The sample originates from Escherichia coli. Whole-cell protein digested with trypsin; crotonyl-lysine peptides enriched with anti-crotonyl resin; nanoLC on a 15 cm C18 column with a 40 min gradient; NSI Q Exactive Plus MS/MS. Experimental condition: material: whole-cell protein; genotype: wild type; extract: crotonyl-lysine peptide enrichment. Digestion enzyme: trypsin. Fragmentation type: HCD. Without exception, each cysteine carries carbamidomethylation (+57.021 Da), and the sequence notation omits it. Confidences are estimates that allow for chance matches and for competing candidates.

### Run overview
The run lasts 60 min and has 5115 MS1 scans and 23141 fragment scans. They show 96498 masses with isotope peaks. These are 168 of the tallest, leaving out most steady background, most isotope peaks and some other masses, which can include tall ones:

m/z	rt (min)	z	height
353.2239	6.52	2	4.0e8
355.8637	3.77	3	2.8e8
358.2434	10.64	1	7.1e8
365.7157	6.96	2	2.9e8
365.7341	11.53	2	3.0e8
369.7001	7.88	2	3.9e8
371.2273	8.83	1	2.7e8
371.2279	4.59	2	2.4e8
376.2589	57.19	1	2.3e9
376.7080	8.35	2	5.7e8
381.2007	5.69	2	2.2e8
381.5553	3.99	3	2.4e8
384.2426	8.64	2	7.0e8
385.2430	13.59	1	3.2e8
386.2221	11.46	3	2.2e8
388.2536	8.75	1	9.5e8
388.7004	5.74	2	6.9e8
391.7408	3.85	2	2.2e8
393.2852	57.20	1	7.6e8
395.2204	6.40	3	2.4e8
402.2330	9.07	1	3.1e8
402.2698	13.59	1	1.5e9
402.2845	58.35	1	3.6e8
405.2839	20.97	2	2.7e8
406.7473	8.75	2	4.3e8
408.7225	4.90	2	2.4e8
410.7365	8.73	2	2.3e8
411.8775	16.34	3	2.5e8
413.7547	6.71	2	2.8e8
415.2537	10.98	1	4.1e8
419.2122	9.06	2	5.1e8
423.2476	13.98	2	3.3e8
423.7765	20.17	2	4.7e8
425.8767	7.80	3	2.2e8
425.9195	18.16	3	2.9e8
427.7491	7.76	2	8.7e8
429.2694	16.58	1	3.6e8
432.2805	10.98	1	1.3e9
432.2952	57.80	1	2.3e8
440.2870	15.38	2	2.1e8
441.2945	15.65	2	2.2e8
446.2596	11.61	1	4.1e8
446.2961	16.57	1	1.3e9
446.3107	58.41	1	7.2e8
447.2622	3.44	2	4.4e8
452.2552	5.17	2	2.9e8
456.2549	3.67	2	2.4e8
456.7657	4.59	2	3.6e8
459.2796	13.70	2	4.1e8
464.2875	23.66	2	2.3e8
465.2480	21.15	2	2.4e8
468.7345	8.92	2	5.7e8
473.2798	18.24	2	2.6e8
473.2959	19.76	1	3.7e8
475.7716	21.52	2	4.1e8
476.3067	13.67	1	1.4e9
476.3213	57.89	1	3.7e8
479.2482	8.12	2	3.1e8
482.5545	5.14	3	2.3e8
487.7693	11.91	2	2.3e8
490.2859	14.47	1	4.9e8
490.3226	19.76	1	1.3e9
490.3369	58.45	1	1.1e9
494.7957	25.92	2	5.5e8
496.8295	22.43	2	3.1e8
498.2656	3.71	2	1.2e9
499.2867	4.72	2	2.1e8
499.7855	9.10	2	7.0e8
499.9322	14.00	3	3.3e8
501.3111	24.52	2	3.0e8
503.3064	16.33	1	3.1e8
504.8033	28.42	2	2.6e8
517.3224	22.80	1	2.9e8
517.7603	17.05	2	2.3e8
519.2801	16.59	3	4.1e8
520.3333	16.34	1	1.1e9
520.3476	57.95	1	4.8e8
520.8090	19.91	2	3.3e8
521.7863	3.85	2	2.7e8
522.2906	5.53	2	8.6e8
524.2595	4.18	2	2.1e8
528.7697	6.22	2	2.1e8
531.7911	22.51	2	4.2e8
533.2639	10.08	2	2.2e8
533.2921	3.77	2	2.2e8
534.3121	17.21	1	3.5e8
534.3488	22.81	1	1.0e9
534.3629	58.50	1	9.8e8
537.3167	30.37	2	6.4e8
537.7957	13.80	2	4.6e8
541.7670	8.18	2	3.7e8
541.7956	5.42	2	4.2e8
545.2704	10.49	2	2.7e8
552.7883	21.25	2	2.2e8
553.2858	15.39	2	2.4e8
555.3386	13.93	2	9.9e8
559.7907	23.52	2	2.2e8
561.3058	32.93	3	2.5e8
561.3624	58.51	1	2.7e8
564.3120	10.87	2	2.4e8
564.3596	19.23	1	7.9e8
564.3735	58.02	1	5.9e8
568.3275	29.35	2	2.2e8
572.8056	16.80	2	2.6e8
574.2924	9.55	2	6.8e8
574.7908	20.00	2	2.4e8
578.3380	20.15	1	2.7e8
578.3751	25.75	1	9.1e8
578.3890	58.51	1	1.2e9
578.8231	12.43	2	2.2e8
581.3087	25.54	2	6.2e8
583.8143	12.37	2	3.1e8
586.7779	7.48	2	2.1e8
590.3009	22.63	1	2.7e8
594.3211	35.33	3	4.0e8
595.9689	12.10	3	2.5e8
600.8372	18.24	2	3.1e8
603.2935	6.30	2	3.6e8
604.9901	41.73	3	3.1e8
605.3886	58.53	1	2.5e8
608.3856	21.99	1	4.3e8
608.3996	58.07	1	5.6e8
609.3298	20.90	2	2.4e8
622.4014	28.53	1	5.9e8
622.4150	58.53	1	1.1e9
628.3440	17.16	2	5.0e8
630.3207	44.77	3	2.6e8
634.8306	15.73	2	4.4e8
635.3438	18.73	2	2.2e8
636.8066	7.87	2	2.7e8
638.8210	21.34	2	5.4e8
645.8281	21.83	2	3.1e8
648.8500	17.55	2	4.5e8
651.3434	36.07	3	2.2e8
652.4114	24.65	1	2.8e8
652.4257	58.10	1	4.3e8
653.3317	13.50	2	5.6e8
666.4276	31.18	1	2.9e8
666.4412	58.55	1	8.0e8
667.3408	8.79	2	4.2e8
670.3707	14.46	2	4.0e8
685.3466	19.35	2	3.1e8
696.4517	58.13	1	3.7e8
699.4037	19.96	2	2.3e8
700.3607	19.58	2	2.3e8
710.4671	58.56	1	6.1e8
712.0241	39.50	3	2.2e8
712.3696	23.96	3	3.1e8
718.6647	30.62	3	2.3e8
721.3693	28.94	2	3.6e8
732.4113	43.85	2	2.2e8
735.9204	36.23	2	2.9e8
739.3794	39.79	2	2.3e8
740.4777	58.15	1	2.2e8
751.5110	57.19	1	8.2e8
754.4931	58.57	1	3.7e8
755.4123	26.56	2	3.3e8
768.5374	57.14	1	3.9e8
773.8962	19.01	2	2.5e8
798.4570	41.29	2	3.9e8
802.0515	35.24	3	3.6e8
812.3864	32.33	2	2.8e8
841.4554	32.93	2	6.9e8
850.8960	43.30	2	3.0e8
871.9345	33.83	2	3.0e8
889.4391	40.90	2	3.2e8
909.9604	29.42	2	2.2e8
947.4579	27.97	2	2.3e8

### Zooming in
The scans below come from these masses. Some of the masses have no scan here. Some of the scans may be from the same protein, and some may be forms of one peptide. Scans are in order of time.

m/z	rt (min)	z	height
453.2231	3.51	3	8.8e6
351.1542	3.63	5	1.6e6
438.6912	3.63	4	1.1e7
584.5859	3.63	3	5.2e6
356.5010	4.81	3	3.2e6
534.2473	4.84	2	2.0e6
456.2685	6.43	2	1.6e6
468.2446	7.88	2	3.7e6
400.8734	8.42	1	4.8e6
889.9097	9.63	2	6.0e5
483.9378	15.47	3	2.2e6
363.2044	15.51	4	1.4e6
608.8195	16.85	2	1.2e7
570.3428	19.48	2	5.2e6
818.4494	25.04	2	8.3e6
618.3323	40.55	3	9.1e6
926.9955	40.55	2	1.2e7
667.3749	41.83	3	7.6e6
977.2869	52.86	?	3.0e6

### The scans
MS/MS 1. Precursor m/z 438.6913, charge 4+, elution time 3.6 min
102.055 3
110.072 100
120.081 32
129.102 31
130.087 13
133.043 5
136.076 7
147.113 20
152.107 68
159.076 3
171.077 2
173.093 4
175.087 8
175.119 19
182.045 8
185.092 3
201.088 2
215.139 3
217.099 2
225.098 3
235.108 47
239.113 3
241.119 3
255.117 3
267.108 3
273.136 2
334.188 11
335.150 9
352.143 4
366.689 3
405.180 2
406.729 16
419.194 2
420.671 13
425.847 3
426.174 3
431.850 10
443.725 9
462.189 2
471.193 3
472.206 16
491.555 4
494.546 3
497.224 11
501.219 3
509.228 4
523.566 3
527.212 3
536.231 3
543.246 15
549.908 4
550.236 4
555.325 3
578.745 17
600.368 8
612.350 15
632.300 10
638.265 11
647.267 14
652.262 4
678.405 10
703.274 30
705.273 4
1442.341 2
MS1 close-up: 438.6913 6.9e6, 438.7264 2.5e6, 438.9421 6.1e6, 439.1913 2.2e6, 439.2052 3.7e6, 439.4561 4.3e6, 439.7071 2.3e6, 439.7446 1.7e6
Identified fragments:
y1	175.119
y2	335.150
y3	472.206
y4	543.246
y5	703.274
y5++	352.143
y6++	420.671
y7++	471.193
y9++	578.745
y10++	647.267
y10+++	431.850
y11+++	497.224
y7-H2O++	462.189
y10-H2O++	638.265
a2	235.108
int HS	225.098
int TH	239.113
int K(+68.03)H	334.188
H immonium	110.072
F immonium	120.081
C(cam) immonium	133.043
Likeliest peptide: DFK(+68.03)HSQTHCAHCR
Est. probability: 0.99
Protein: Regulator of sigma S factor FliZ (fliZ, P52627)

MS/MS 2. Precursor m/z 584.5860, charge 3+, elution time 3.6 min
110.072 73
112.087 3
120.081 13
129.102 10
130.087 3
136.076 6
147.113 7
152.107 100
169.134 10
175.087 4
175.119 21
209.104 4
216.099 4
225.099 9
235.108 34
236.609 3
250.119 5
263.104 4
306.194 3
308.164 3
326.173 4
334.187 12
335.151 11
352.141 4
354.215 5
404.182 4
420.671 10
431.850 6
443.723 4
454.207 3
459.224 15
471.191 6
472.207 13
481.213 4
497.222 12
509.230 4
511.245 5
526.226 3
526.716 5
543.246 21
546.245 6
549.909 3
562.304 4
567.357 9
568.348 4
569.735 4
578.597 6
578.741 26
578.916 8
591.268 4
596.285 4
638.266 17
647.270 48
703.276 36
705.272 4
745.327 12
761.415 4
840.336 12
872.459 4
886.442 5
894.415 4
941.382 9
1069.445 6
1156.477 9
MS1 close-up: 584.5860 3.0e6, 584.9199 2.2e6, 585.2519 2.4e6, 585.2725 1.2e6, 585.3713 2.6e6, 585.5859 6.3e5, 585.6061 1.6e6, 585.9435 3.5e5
Same neutral mass as scan 1, at another charge and at about the same time. The peaks in common include that scan's y5, y5++, y6++, y7++, y9++, y10++, y10+++ and y11+++.
Identified fragments:
y1	175.119
y2	335.151
y3	472.207
y3++	236.609
y4	543.246
y5	703.276
y5++	352.141
y6	840.336
y6++	420.671
y7	941.382
y7++	471.191
y8	1069.445
y9	1156.477
y9++	578.741
y10++	647.270
y10+++	431.850
y11++	745.327
y11+++	497.222
y12+++	546.245
b2	263.104
b3	459.224
b4	596.285
y4-NH3	526.226
y8-NH3++	526.716
y9-H2O++	569.735
y10-H2O++	638.266
b7-H2O	894.415
a2	235.108
precursor-NH3+++	578.916
int AH	209.104
int SQ	216.099
int HS	225.099
int K(+68.03)H-CO	306.194
int K(+68.03)H	334.187
int HSQT	454.207
H immonium	110.072
R-NH3 immonium	112.087
F immonium	120.081
Likeliest peptide: DFK(+68.03)HSQTHCAHCR
Est. probability: 0.99
Protein: Regulator of sigma S factor FliZ (fliZ, P52627)

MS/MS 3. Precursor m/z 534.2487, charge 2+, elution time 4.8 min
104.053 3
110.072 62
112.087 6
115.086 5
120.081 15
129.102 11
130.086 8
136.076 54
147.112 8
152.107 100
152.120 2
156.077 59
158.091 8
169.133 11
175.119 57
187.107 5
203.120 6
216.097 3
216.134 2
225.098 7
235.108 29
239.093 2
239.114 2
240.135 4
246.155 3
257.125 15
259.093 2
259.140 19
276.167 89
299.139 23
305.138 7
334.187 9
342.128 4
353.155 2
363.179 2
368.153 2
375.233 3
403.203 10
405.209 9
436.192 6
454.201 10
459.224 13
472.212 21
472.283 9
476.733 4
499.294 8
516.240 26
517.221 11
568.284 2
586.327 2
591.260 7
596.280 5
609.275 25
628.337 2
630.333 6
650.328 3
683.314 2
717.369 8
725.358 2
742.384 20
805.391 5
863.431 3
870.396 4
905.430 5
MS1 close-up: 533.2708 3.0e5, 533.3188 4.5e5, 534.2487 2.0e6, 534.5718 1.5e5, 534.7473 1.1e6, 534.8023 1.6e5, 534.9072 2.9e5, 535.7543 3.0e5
Relative to scan 2, the neutral mass is about 684.25 Da lighter. Recurring here: that scan's b3 and b4. Shifted by that mass, divided by the ion's charge: scan 2's y6 to 156.077 (y1 here), y7 to 257.125 (y2 here), y9 to 472.212 (y4 here), y10++ to 305.138 (y5++ here), y11++ to 403.203 (y6++ here).
Identified fragments:
y1	156.077
y2	257.125
y4	472.212
y5	609.275
y5++	305.138
y6	805.391
y6++	403.203
y7++	476.733
b3	459.224
b4	596.280
b5	683.314
y2-H2O	239.114
y3-NH3	368.153
y4-H2O	454.201
y5-H2O	591.260
a2	235.108
a4	568.284
int HSQ	353.155
H immonium	110.072
F immonium	120.081
Likeliest peptide: DFK(+68.03)HSQTH
Est. probability: 0.90
Protein: Regulator of sigma S factor FliZ (fliZ, P52627)

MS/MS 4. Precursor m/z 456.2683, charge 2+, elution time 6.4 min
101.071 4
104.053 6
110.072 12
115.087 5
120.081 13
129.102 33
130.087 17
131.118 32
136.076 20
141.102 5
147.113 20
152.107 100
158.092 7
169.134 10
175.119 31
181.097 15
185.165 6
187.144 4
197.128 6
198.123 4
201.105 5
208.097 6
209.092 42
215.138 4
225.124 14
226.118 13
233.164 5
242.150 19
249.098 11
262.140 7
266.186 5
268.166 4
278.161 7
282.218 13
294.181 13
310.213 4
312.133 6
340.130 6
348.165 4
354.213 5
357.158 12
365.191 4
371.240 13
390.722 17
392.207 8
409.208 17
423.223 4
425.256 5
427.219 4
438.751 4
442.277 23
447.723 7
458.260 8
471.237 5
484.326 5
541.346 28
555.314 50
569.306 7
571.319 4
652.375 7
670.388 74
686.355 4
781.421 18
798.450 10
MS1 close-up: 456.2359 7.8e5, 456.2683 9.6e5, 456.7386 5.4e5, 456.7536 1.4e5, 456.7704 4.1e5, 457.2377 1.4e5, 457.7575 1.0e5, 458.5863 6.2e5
Identified fragments:
y1	175.119
y2	371.240
y3	484.326
y5	670.388
y6	798.450
b2	242.150
y1-NH3	158.092
y2-NH3	354.213
y5-H2O	652.375
y6-NH3	781.421
y6-H2O++	390.722
b2-NH3	225.124
Q immonium	101.071
Likeliest peptide: LQDALK(+68.03)R
Est. probability: 0.90
Protein: Argininosuccinate lyase (argH, Q8X730)

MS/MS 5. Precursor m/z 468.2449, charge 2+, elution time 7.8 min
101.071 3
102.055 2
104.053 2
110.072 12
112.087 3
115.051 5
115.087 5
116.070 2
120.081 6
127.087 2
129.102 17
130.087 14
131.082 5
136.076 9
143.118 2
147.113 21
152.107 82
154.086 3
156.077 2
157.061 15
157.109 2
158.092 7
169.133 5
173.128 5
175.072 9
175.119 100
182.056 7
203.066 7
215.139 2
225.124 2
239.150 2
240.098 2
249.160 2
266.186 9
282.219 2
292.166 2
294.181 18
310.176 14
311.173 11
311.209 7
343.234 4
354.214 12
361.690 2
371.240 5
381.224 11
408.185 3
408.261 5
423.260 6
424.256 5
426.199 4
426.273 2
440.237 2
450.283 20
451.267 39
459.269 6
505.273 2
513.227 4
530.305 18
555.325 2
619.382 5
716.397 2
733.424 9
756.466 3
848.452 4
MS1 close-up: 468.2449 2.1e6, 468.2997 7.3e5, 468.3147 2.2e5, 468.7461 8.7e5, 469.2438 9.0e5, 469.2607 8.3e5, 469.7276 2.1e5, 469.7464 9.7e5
Identified fragments:
y1	147.113
y2	310.176
y3	423.260
y4	619.382
y5	733.424
y6	848.452
b2	203.066
b4	513.227
y1-H2O	129.102
y1-NH3	130.087
y2-H2O	292.166
y5-NH3	716.397
a2	175.072
Y immonium	136.076
Likeliest peptide: SDNK(+68.03)LYK
Est. probability: 0.99
Protein: Universal stress protein D (uspD, P67090)

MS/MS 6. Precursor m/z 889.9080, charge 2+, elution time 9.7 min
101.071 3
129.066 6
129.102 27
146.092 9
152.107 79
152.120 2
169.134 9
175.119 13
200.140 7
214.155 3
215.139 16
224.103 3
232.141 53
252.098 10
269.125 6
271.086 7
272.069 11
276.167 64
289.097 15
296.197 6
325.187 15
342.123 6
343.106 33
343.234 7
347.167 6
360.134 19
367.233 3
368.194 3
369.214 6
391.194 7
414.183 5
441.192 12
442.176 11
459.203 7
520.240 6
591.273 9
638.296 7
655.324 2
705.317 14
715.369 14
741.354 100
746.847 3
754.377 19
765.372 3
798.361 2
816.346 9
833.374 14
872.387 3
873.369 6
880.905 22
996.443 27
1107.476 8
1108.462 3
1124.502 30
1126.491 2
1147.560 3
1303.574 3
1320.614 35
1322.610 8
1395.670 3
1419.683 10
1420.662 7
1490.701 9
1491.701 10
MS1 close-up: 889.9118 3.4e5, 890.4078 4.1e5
Identified fragments:
y1	175.119
y2	276.167
y3	391.194
y4	520.240
y5	591.273
y6	705.317
y7	833.374
y8	996.443
y9	1124.502
y10	1320.614
y11	1419.683
b2	289.097
b3	360.134
b4	459.203
b5	655.324
y7-NH3	816.346
y9-NH3	1107.476
b2-H2O	271.086
b2-NH3	272.069
b3-H2O	342.123
b3-NH3	343.106
b4-H2O	441.192
b4-NH3	442.176
b5-NH3	638.296
b6-H2O	765.372
a1	101.071
precursor-H2O++	880.905
int VK(+68.03)	296.197
int K(+68.03)Q	325.187
int AVK(+68.03)	367.233
Likeliest peptide: QCAVK(+68.03)QYQNAEDTR
Est. probability: 0.99
Protein: NADH-quinone oxidoreductase subunit G (nuoG, Q8XCX2)

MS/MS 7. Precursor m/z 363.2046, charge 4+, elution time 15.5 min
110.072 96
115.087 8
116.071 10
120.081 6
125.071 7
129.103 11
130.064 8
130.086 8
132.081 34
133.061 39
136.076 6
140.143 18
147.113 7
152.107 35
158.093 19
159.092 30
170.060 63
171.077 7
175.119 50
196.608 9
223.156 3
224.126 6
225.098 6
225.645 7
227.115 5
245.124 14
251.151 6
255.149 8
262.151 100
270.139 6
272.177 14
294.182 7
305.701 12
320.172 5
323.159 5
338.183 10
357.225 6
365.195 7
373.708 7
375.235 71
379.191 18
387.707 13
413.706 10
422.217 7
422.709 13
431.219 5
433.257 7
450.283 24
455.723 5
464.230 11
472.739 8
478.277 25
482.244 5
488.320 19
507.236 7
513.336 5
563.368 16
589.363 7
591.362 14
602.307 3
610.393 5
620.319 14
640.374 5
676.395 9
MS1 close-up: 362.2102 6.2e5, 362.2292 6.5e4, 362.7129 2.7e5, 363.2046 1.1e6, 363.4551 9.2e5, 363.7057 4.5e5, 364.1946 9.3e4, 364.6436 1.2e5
Identified fragments:
y1	175.119
y2	262.151
y3	375.235
y4	488.320
y5	589.363
y6	676.395
b6++	387.707
b7++	431.219
y1-NH3	158.093
y2-NH3	245.124
y3-H2O	357.225
b7-H2O++	422.217
b8-H2O++	472.739
a2	272.177
int LH-CO	223.156
int HS	225.098
int LH	251.151
int LHS-H2O	320.172
int LHS	338.183
H immonium	110.072
W immonium	159.092
Likeliest peptide: WLHSLHSTLLSR
Est. probability: 0.99
Protein: NADH-quinone oxidoreductase subunit G (nuoG, Q8XCX2)

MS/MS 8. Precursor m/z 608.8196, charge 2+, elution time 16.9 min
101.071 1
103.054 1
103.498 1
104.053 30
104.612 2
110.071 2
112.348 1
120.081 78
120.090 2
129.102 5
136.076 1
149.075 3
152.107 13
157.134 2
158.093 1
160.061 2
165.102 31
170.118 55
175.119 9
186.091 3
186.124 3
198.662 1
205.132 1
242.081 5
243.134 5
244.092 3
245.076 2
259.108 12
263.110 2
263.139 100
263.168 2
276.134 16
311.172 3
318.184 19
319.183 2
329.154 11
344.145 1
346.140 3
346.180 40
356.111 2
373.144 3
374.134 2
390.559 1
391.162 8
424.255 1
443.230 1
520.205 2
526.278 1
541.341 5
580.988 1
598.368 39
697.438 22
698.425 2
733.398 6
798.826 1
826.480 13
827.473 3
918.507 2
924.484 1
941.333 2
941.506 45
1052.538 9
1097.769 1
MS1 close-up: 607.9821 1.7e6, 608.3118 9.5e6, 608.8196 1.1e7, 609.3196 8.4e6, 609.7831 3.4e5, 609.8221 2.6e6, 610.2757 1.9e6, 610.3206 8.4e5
Identified fragments:
y1	175.119
y4	541.341
y5	598.368
y6	697.438
y7	826.480
y8	941.506
b2	276.134
b3	391.162
b4	520.205
y1-NH3	158.093
y8-NH3	924.484
y9-NH3	1052.538
y9-H2O++	526.278
b2-NH3	259.108
b3-NH3	374.134
int QD	244.092
int DE	245.076
int GGK(+68.03)	311.172
int DEV	344.145
int GGK(+68.03)L	424.255
Q immonium	101.071
F immonium	120.081
Likeliest peptide: FQDEVGGK(+68.03)LR
Est. probability: 0.99
Protein: NADH-quinone oxidoreductase subunit G (nuoG, Q8XCX2)

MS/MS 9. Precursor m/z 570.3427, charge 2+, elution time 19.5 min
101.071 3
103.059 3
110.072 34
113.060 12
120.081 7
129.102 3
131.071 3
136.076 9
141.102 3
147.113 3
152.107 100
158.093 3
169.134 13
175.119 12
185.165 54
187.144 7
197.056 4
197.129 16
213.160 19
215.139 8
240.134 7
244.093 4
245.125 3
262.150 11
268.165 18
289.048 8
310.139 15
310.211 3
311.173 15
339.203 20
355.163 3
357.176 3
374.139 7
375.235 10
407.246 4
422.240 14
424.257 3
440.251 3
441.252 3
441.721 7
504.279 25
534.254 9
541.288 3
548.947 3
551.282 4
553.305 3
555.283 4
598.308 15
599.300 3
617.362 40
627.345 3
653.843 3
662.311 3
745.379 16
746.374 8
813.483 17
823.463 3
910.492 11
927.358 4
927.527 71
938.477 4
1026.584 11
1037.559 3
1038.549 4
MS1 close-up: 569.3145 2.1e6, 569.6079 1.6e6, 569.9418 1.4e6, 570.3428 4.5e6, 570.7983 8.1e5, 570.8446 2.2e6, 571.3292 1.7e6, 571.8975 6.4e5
Identified fragments:
y1	175.119
y2	262.150
y3	375.235
y4	504.279
y5	617.362
y6	813.483
y6++	407.246
y7	927.527
b2	213.160
y1-NH3	158.093
y2-NH3	245.125
y7-NH3	910.492
a2	185.165
int NK(+68.03)I	424.257
Likeliest peptide: IVNK(+68.03)IEISR
Est. probability: 0.99
Protein: Regulator of sigma S factor FliZ (fliZ, P52627)

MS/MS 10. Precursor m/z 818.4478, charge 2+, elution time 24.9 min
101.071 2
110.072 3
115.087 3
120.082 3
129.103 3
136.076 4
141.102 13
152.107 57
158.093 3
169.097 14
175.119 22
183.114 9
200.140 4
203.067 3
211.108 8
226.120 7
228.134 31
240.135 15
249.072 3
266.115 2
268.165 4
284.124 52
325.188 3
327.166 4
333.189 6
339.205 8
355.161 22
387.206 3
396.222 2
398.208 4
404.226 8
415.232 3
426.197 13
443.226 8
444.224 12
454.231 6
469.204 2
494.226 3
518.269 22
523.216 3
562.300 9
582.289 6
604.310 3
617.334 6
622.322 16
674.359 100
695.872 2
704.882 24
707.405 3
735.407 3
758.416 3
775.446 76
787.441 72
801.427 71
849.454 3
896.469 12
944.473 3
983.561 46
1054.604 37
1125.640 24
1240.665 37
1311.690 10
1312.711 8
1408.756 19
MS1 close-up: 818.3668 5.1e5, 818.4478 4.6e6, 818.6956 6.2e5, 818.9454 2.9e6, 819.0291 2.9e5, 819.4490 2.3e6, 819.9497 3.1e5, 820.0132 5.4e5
Identified fragments:
y1	175.119
y3	333.189
y4	404.226
y5	518.269
y6	617.334
y7	674.359
y8	787.441
y9	983.561
y10	1054.604
y11	1125.640
y12	1240.665
y13	1311.690
y14	1408.756
y14++	704.882
b2	228.134
b3	325.188
b4	396.222
b6	582.289
b8	849.454
y1-NH3	158.093
y14-H2O++	695.872
b2-NH3	211.108
b5-NH3	494.226
a2	200.140
int PA-CO	141.102
int PA	169.097
int AK(+68.03)	268.165
int PAD	284.124
int AAK(+68.03)	339.205
int PADA	355.161
int PADAA	426.197
int DAAK(+68.03)	454.231
int PADAAK(+68.03)	622.322
Likeliest peptide: LNPADAAK(+68.03)LGVNAGTR
Est. probability: 0.99
Protein: NADH-quinone oxidoreductase subunit G (nuoG, Q8XCX2)

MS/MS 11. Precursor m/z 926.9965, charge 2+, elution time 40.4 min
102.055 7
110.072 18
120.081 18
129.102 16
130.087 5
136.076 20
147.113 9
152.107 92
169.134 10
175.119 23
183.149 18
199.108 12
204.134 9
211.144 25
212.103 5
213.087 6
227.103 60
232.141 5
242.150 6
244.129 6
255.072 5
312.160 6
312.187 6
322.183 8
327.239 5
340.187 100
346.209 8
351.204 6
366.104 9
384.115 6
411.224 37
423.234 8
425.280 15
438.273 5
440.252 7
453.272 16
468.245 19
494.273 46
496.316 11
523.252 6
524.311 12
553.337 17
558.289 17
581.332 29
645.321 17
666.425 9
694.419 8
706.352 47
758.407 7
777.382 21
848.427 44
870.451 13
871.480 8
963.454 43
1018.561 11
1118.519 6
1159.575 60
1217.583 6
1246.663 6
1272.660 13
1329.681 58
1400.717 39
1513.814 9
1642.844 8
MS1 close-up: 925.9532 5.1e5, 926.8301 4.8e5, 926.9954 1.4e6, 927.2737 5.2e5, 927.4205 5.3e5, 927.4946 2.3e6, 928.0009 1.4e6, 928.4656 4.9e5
Identified fragments:
y1	175.119
y3	423.234
y4	494.273
y6	706.352
y7	777.382
y8	848.427
y9	963.454
y10	1159.575
y11	1272.660
y12	1329.681
y13	1400.717
y14	1513.814
y15	1642.844
y16++	870.451
b2	211.144
b3	340.187
b4	453.272
b5	524.311
b6	581.332
b7	694.419
a2	183.149
a5	496.316
a6	553.337
int PE-CO	199.108
int PD	213.087
int PE	227.103
int LAG	242.150
int PELA	411.224
int AGIK(+68.03)	438.273
int PELAG	468.245
E immonium	102.055
F immonium	120.081
Likeliest peptide: IPELAGIK(+68.03)DAAPDATFR
Est. probability: 0.99
Protein: NADH-quinone oxidoreductase subunit G (nuoG, Q8XCX2)

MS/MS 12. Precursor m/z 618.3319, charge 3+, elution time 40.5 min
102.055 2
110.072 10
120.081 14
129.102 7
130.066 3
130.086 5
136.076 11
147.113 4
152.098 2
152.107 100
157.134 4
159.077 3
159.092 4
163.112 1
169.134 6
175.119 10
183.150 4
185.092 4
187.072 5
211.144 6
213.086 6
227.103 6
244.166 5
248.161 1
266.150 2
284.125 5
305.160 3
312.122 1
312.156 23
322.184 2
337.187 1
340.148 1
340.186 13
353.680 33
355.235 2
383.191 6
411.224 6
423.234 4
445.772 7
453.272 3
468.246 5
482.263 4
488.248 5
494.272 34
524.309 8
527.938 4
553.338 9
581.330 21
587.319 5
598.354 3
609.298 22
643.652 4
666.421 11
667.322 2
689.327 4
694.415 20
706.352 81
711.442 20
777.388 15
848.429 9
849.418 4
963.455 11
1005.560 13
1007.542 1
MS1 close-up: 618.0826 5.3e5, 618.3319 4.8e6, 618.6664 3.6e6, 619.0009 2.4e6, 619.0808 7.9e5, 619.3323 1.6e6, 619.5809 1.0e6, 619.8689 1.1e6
Same neutral mass as scan 11, at another charge and at about the same time. The peaks in common include that scan's b7, y1, y3, y4, y6, y7, y8 and y9.
Identified fragments:
y1	175.119
y2	322.184
y3	423.234
y4	494.272
y5	609.298
y6	706.352
y6++	353.680
y7	777.388
y8	848.429
y9	963.455
b2	211.144
b3	340.186
b4	453.272
b5	524.309
b6	581.330
b7	694.415
b8++	445.772
b9	1005.560
y2-NH3	305.160
y6-NH3	689.327
a2	183.150
a6	553.338
a7	666.421
int DA-CO	159.077
int PD-CO	185.092
int DA	187.072
int PD	213.086
int PE	227.103
int APD	284.125
int K(+68.03)D	312.156
int LAGI	355.235
int K(+68.03)DA	383.191
int PELA	411.224
int PELAG	468.246
int GIK(+68.03)D	482.263
E immonium	102.055
F immonium	120.081
Likeliest peptide: IPELAGIK(+68.03)DAAPDATFR
Est. probability: 0.99
Protein: NADH-quinone oxidoreductase subunit G (nuoG, Q8XCX2)

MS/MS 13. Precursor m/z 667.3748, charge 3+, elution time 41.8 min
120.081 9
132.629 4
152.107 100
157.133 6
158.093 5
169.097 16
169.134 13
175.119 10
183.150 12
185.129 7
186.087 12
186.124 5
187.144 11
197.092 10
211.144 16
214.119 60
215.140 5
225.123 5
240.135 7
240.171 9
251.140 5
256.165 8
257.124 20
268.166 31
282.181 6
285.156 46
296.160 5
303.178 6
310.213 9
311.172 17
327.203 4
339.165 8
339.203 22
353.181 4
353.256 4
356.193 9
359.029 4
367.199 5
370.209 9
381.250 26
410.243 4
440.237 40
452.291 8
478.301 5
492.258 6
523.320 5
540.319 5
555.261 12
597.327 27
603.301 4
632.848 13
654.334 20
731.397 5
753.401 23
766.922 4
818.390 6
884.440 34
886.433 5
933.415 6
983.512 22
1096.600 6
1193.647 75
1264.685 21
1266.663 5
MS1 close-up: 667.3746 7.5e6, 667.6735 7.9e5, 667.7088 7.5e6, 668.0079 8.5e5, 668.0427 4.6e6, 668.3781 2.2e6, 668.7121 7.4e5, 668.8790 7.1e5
Identified fragments:
y1	175.119
y2	303.178
y3	440.237
y4	555.261
y5	654.334
y6	753.401
y7	884.440
y8	983.512
y8++	492.258
y9	1096.600
y10	1193.647
y10++	597.327
y11	1264.685
y11++	632.848
b2	214.119
b3	285.156
b4	356.193
b6	540.319
y1-NH3	158.093
b2-NH3	197.092
b4-NH3	339.165
a2	186.124
int AL-CO	157.133
int AP	169.097
int PL-CO	183.150
int AL	185.129
int NA	186.087
int PL	211.144
int AK(+68.03)-CO	240.171
int AAL	256.165
int NAA	257.124
int AK(+68.03)	268.166
int APL	282.181
int PLV	310.213
int AALA	327.203
int AK(+68.03)A	339.203
int NAAL	370.209
int LAK(+68.03)	381.250
int ALAK(+68.03)	452.291
int K(+68.03)APL	478.301
Likeliest peptide: VNAALAK(+68.03)APLVMVVDHQR
Est. probability: 0.99
Protein: NADH-quinone oxidoreductase subunit G (nuoG, Q8XCX2)

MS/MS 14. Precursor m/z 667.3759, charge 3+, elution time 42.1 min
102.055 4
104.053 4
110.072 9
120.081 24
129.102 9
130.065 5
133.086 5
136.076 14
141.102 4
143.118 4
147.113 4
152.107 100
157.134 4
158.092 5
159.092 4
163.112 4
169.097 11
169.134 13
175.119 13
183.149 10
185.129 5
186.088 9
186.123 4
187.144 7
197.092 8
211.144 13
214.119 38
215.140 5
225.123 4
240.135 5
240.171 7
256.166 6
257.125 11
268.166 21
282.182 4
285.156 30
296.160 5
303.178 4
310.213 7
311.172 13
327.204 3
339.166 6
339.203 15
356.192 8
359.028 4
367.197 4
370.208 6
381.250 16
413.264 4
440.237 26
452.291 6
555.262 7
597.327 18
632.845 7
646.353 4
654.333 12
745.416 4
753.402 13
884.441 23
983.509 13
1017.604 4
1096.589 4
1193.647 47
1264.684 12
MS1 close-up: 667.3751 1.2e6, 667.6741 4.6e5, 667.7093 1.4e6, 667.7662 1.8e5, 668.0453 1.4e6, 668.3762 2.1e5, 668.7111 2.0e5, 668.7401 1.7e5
The same precursor as scan 13 and at about the same time. Shared peaks include scan 13's y6, y7, y8, y9, y10, y10++, y11 and y11++.
Identified fragments:
y1	175.119
y2	303.178
y3	440.237
y4	555.262
y5	654.333
y6	753.402
y7	884.441
y8	983.509
y9	1096.589
y10	1193.647
y10++	597.327
y11	1264.684
y11++	632.845
b2	214.119
b3	285.156
b4	356.192
b10	1017.604
y1-NH3	158.092
b2-NH3	197.092
b4-NH3	339.166
a2	186.123
int AP-CO	141.102
int AL-CO	157.134
int AP	169.097
int PL-CO	183.149
int AL	185.129
int NA	186.088
int PL	211.144
int AK(+68.03)-CO	240.171
int AAL	256.166
int NAA	257.125
int AK(+68.03)	268.166
int APL	282.182
int PLV	310.213
int AALA	327.204
int AK(+68.03)A	339.203
int NAAL	370.208
int LAK(+68.03)	381.250
M immonium	104.053
H immonium	110.072
Likeliest peptide: VNAALAK(+68.03)APLVMVVDHQR
Est. probability: 0.99
Protein: NADH-quinone oxidoreductase subunit G (nuoG, Q8XCX2)

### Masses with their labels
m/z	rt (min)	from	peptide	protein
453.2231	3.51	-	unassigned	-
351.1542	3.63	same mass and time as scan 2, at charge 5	DFK(+68.03)HSQTHCAHCR	fliZ
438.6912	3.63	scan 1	DFK(+68.03)HSQTHCAHCR	fliZ
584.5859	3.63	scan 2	DFK(+68.03)HSQTHCAHCR	fliZ
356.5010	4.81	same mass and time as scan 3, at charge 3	DFK(+68.03)HSQTH	fliZ
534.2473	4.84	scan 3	DFK(+68.03)HSQTH	fliZ
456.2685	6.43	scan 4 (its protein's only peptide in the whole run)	LQDALK(+68.03)R	argH (rests on one peptide)
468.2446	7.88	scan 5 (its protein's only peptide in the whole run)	SDNK(+68.03)LYK	uspD (rests on one peptide)
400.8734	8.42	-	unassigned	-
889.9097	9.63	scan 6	QCAVK(+68.03)QYQNAEDTR	nuoG
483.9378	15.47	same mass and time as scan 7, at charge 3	WLHSLHSTLLSR	nuoG
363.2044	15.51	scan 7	WLHSLHSTLLSR	nuoG
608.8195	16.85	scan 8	FQDEVGGK(+68.03)LR	nuoG
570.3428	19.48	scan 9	IVNK(+68.03)IEISR	fliZ
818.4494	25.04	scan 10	LNPADAAK(+68.03)LGVNAGTR	nuoG
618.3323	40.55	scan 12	IPELAGIK(+68.03)DAAPDATFR	nuoG
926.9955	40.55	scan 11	IPELAGIK(+68.03)DAAPDATFR	nuoG
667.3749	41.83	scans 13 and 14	VNAALAK(+68.03)APLVMVVDHQR	nuoG
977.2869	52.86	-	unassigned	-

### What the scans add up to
- Scans 1, 2, 3 and 9: 3 peptides of Regulator of sigma S factor FliZ (fliZ, P52627). These scans cover residues 17-29 and 43-51 of its 183 residues.
- Scans 6, 7, 8, 10, 11, 12, 13 and 14: 6 peptides of NADH-quinone oxidoreductase subunit G (nuoG, Q8XCX2). These scans cover residues 47-60, 580-597, 651-662, 680-696, 768-777 and 842-857 of its 908 residues.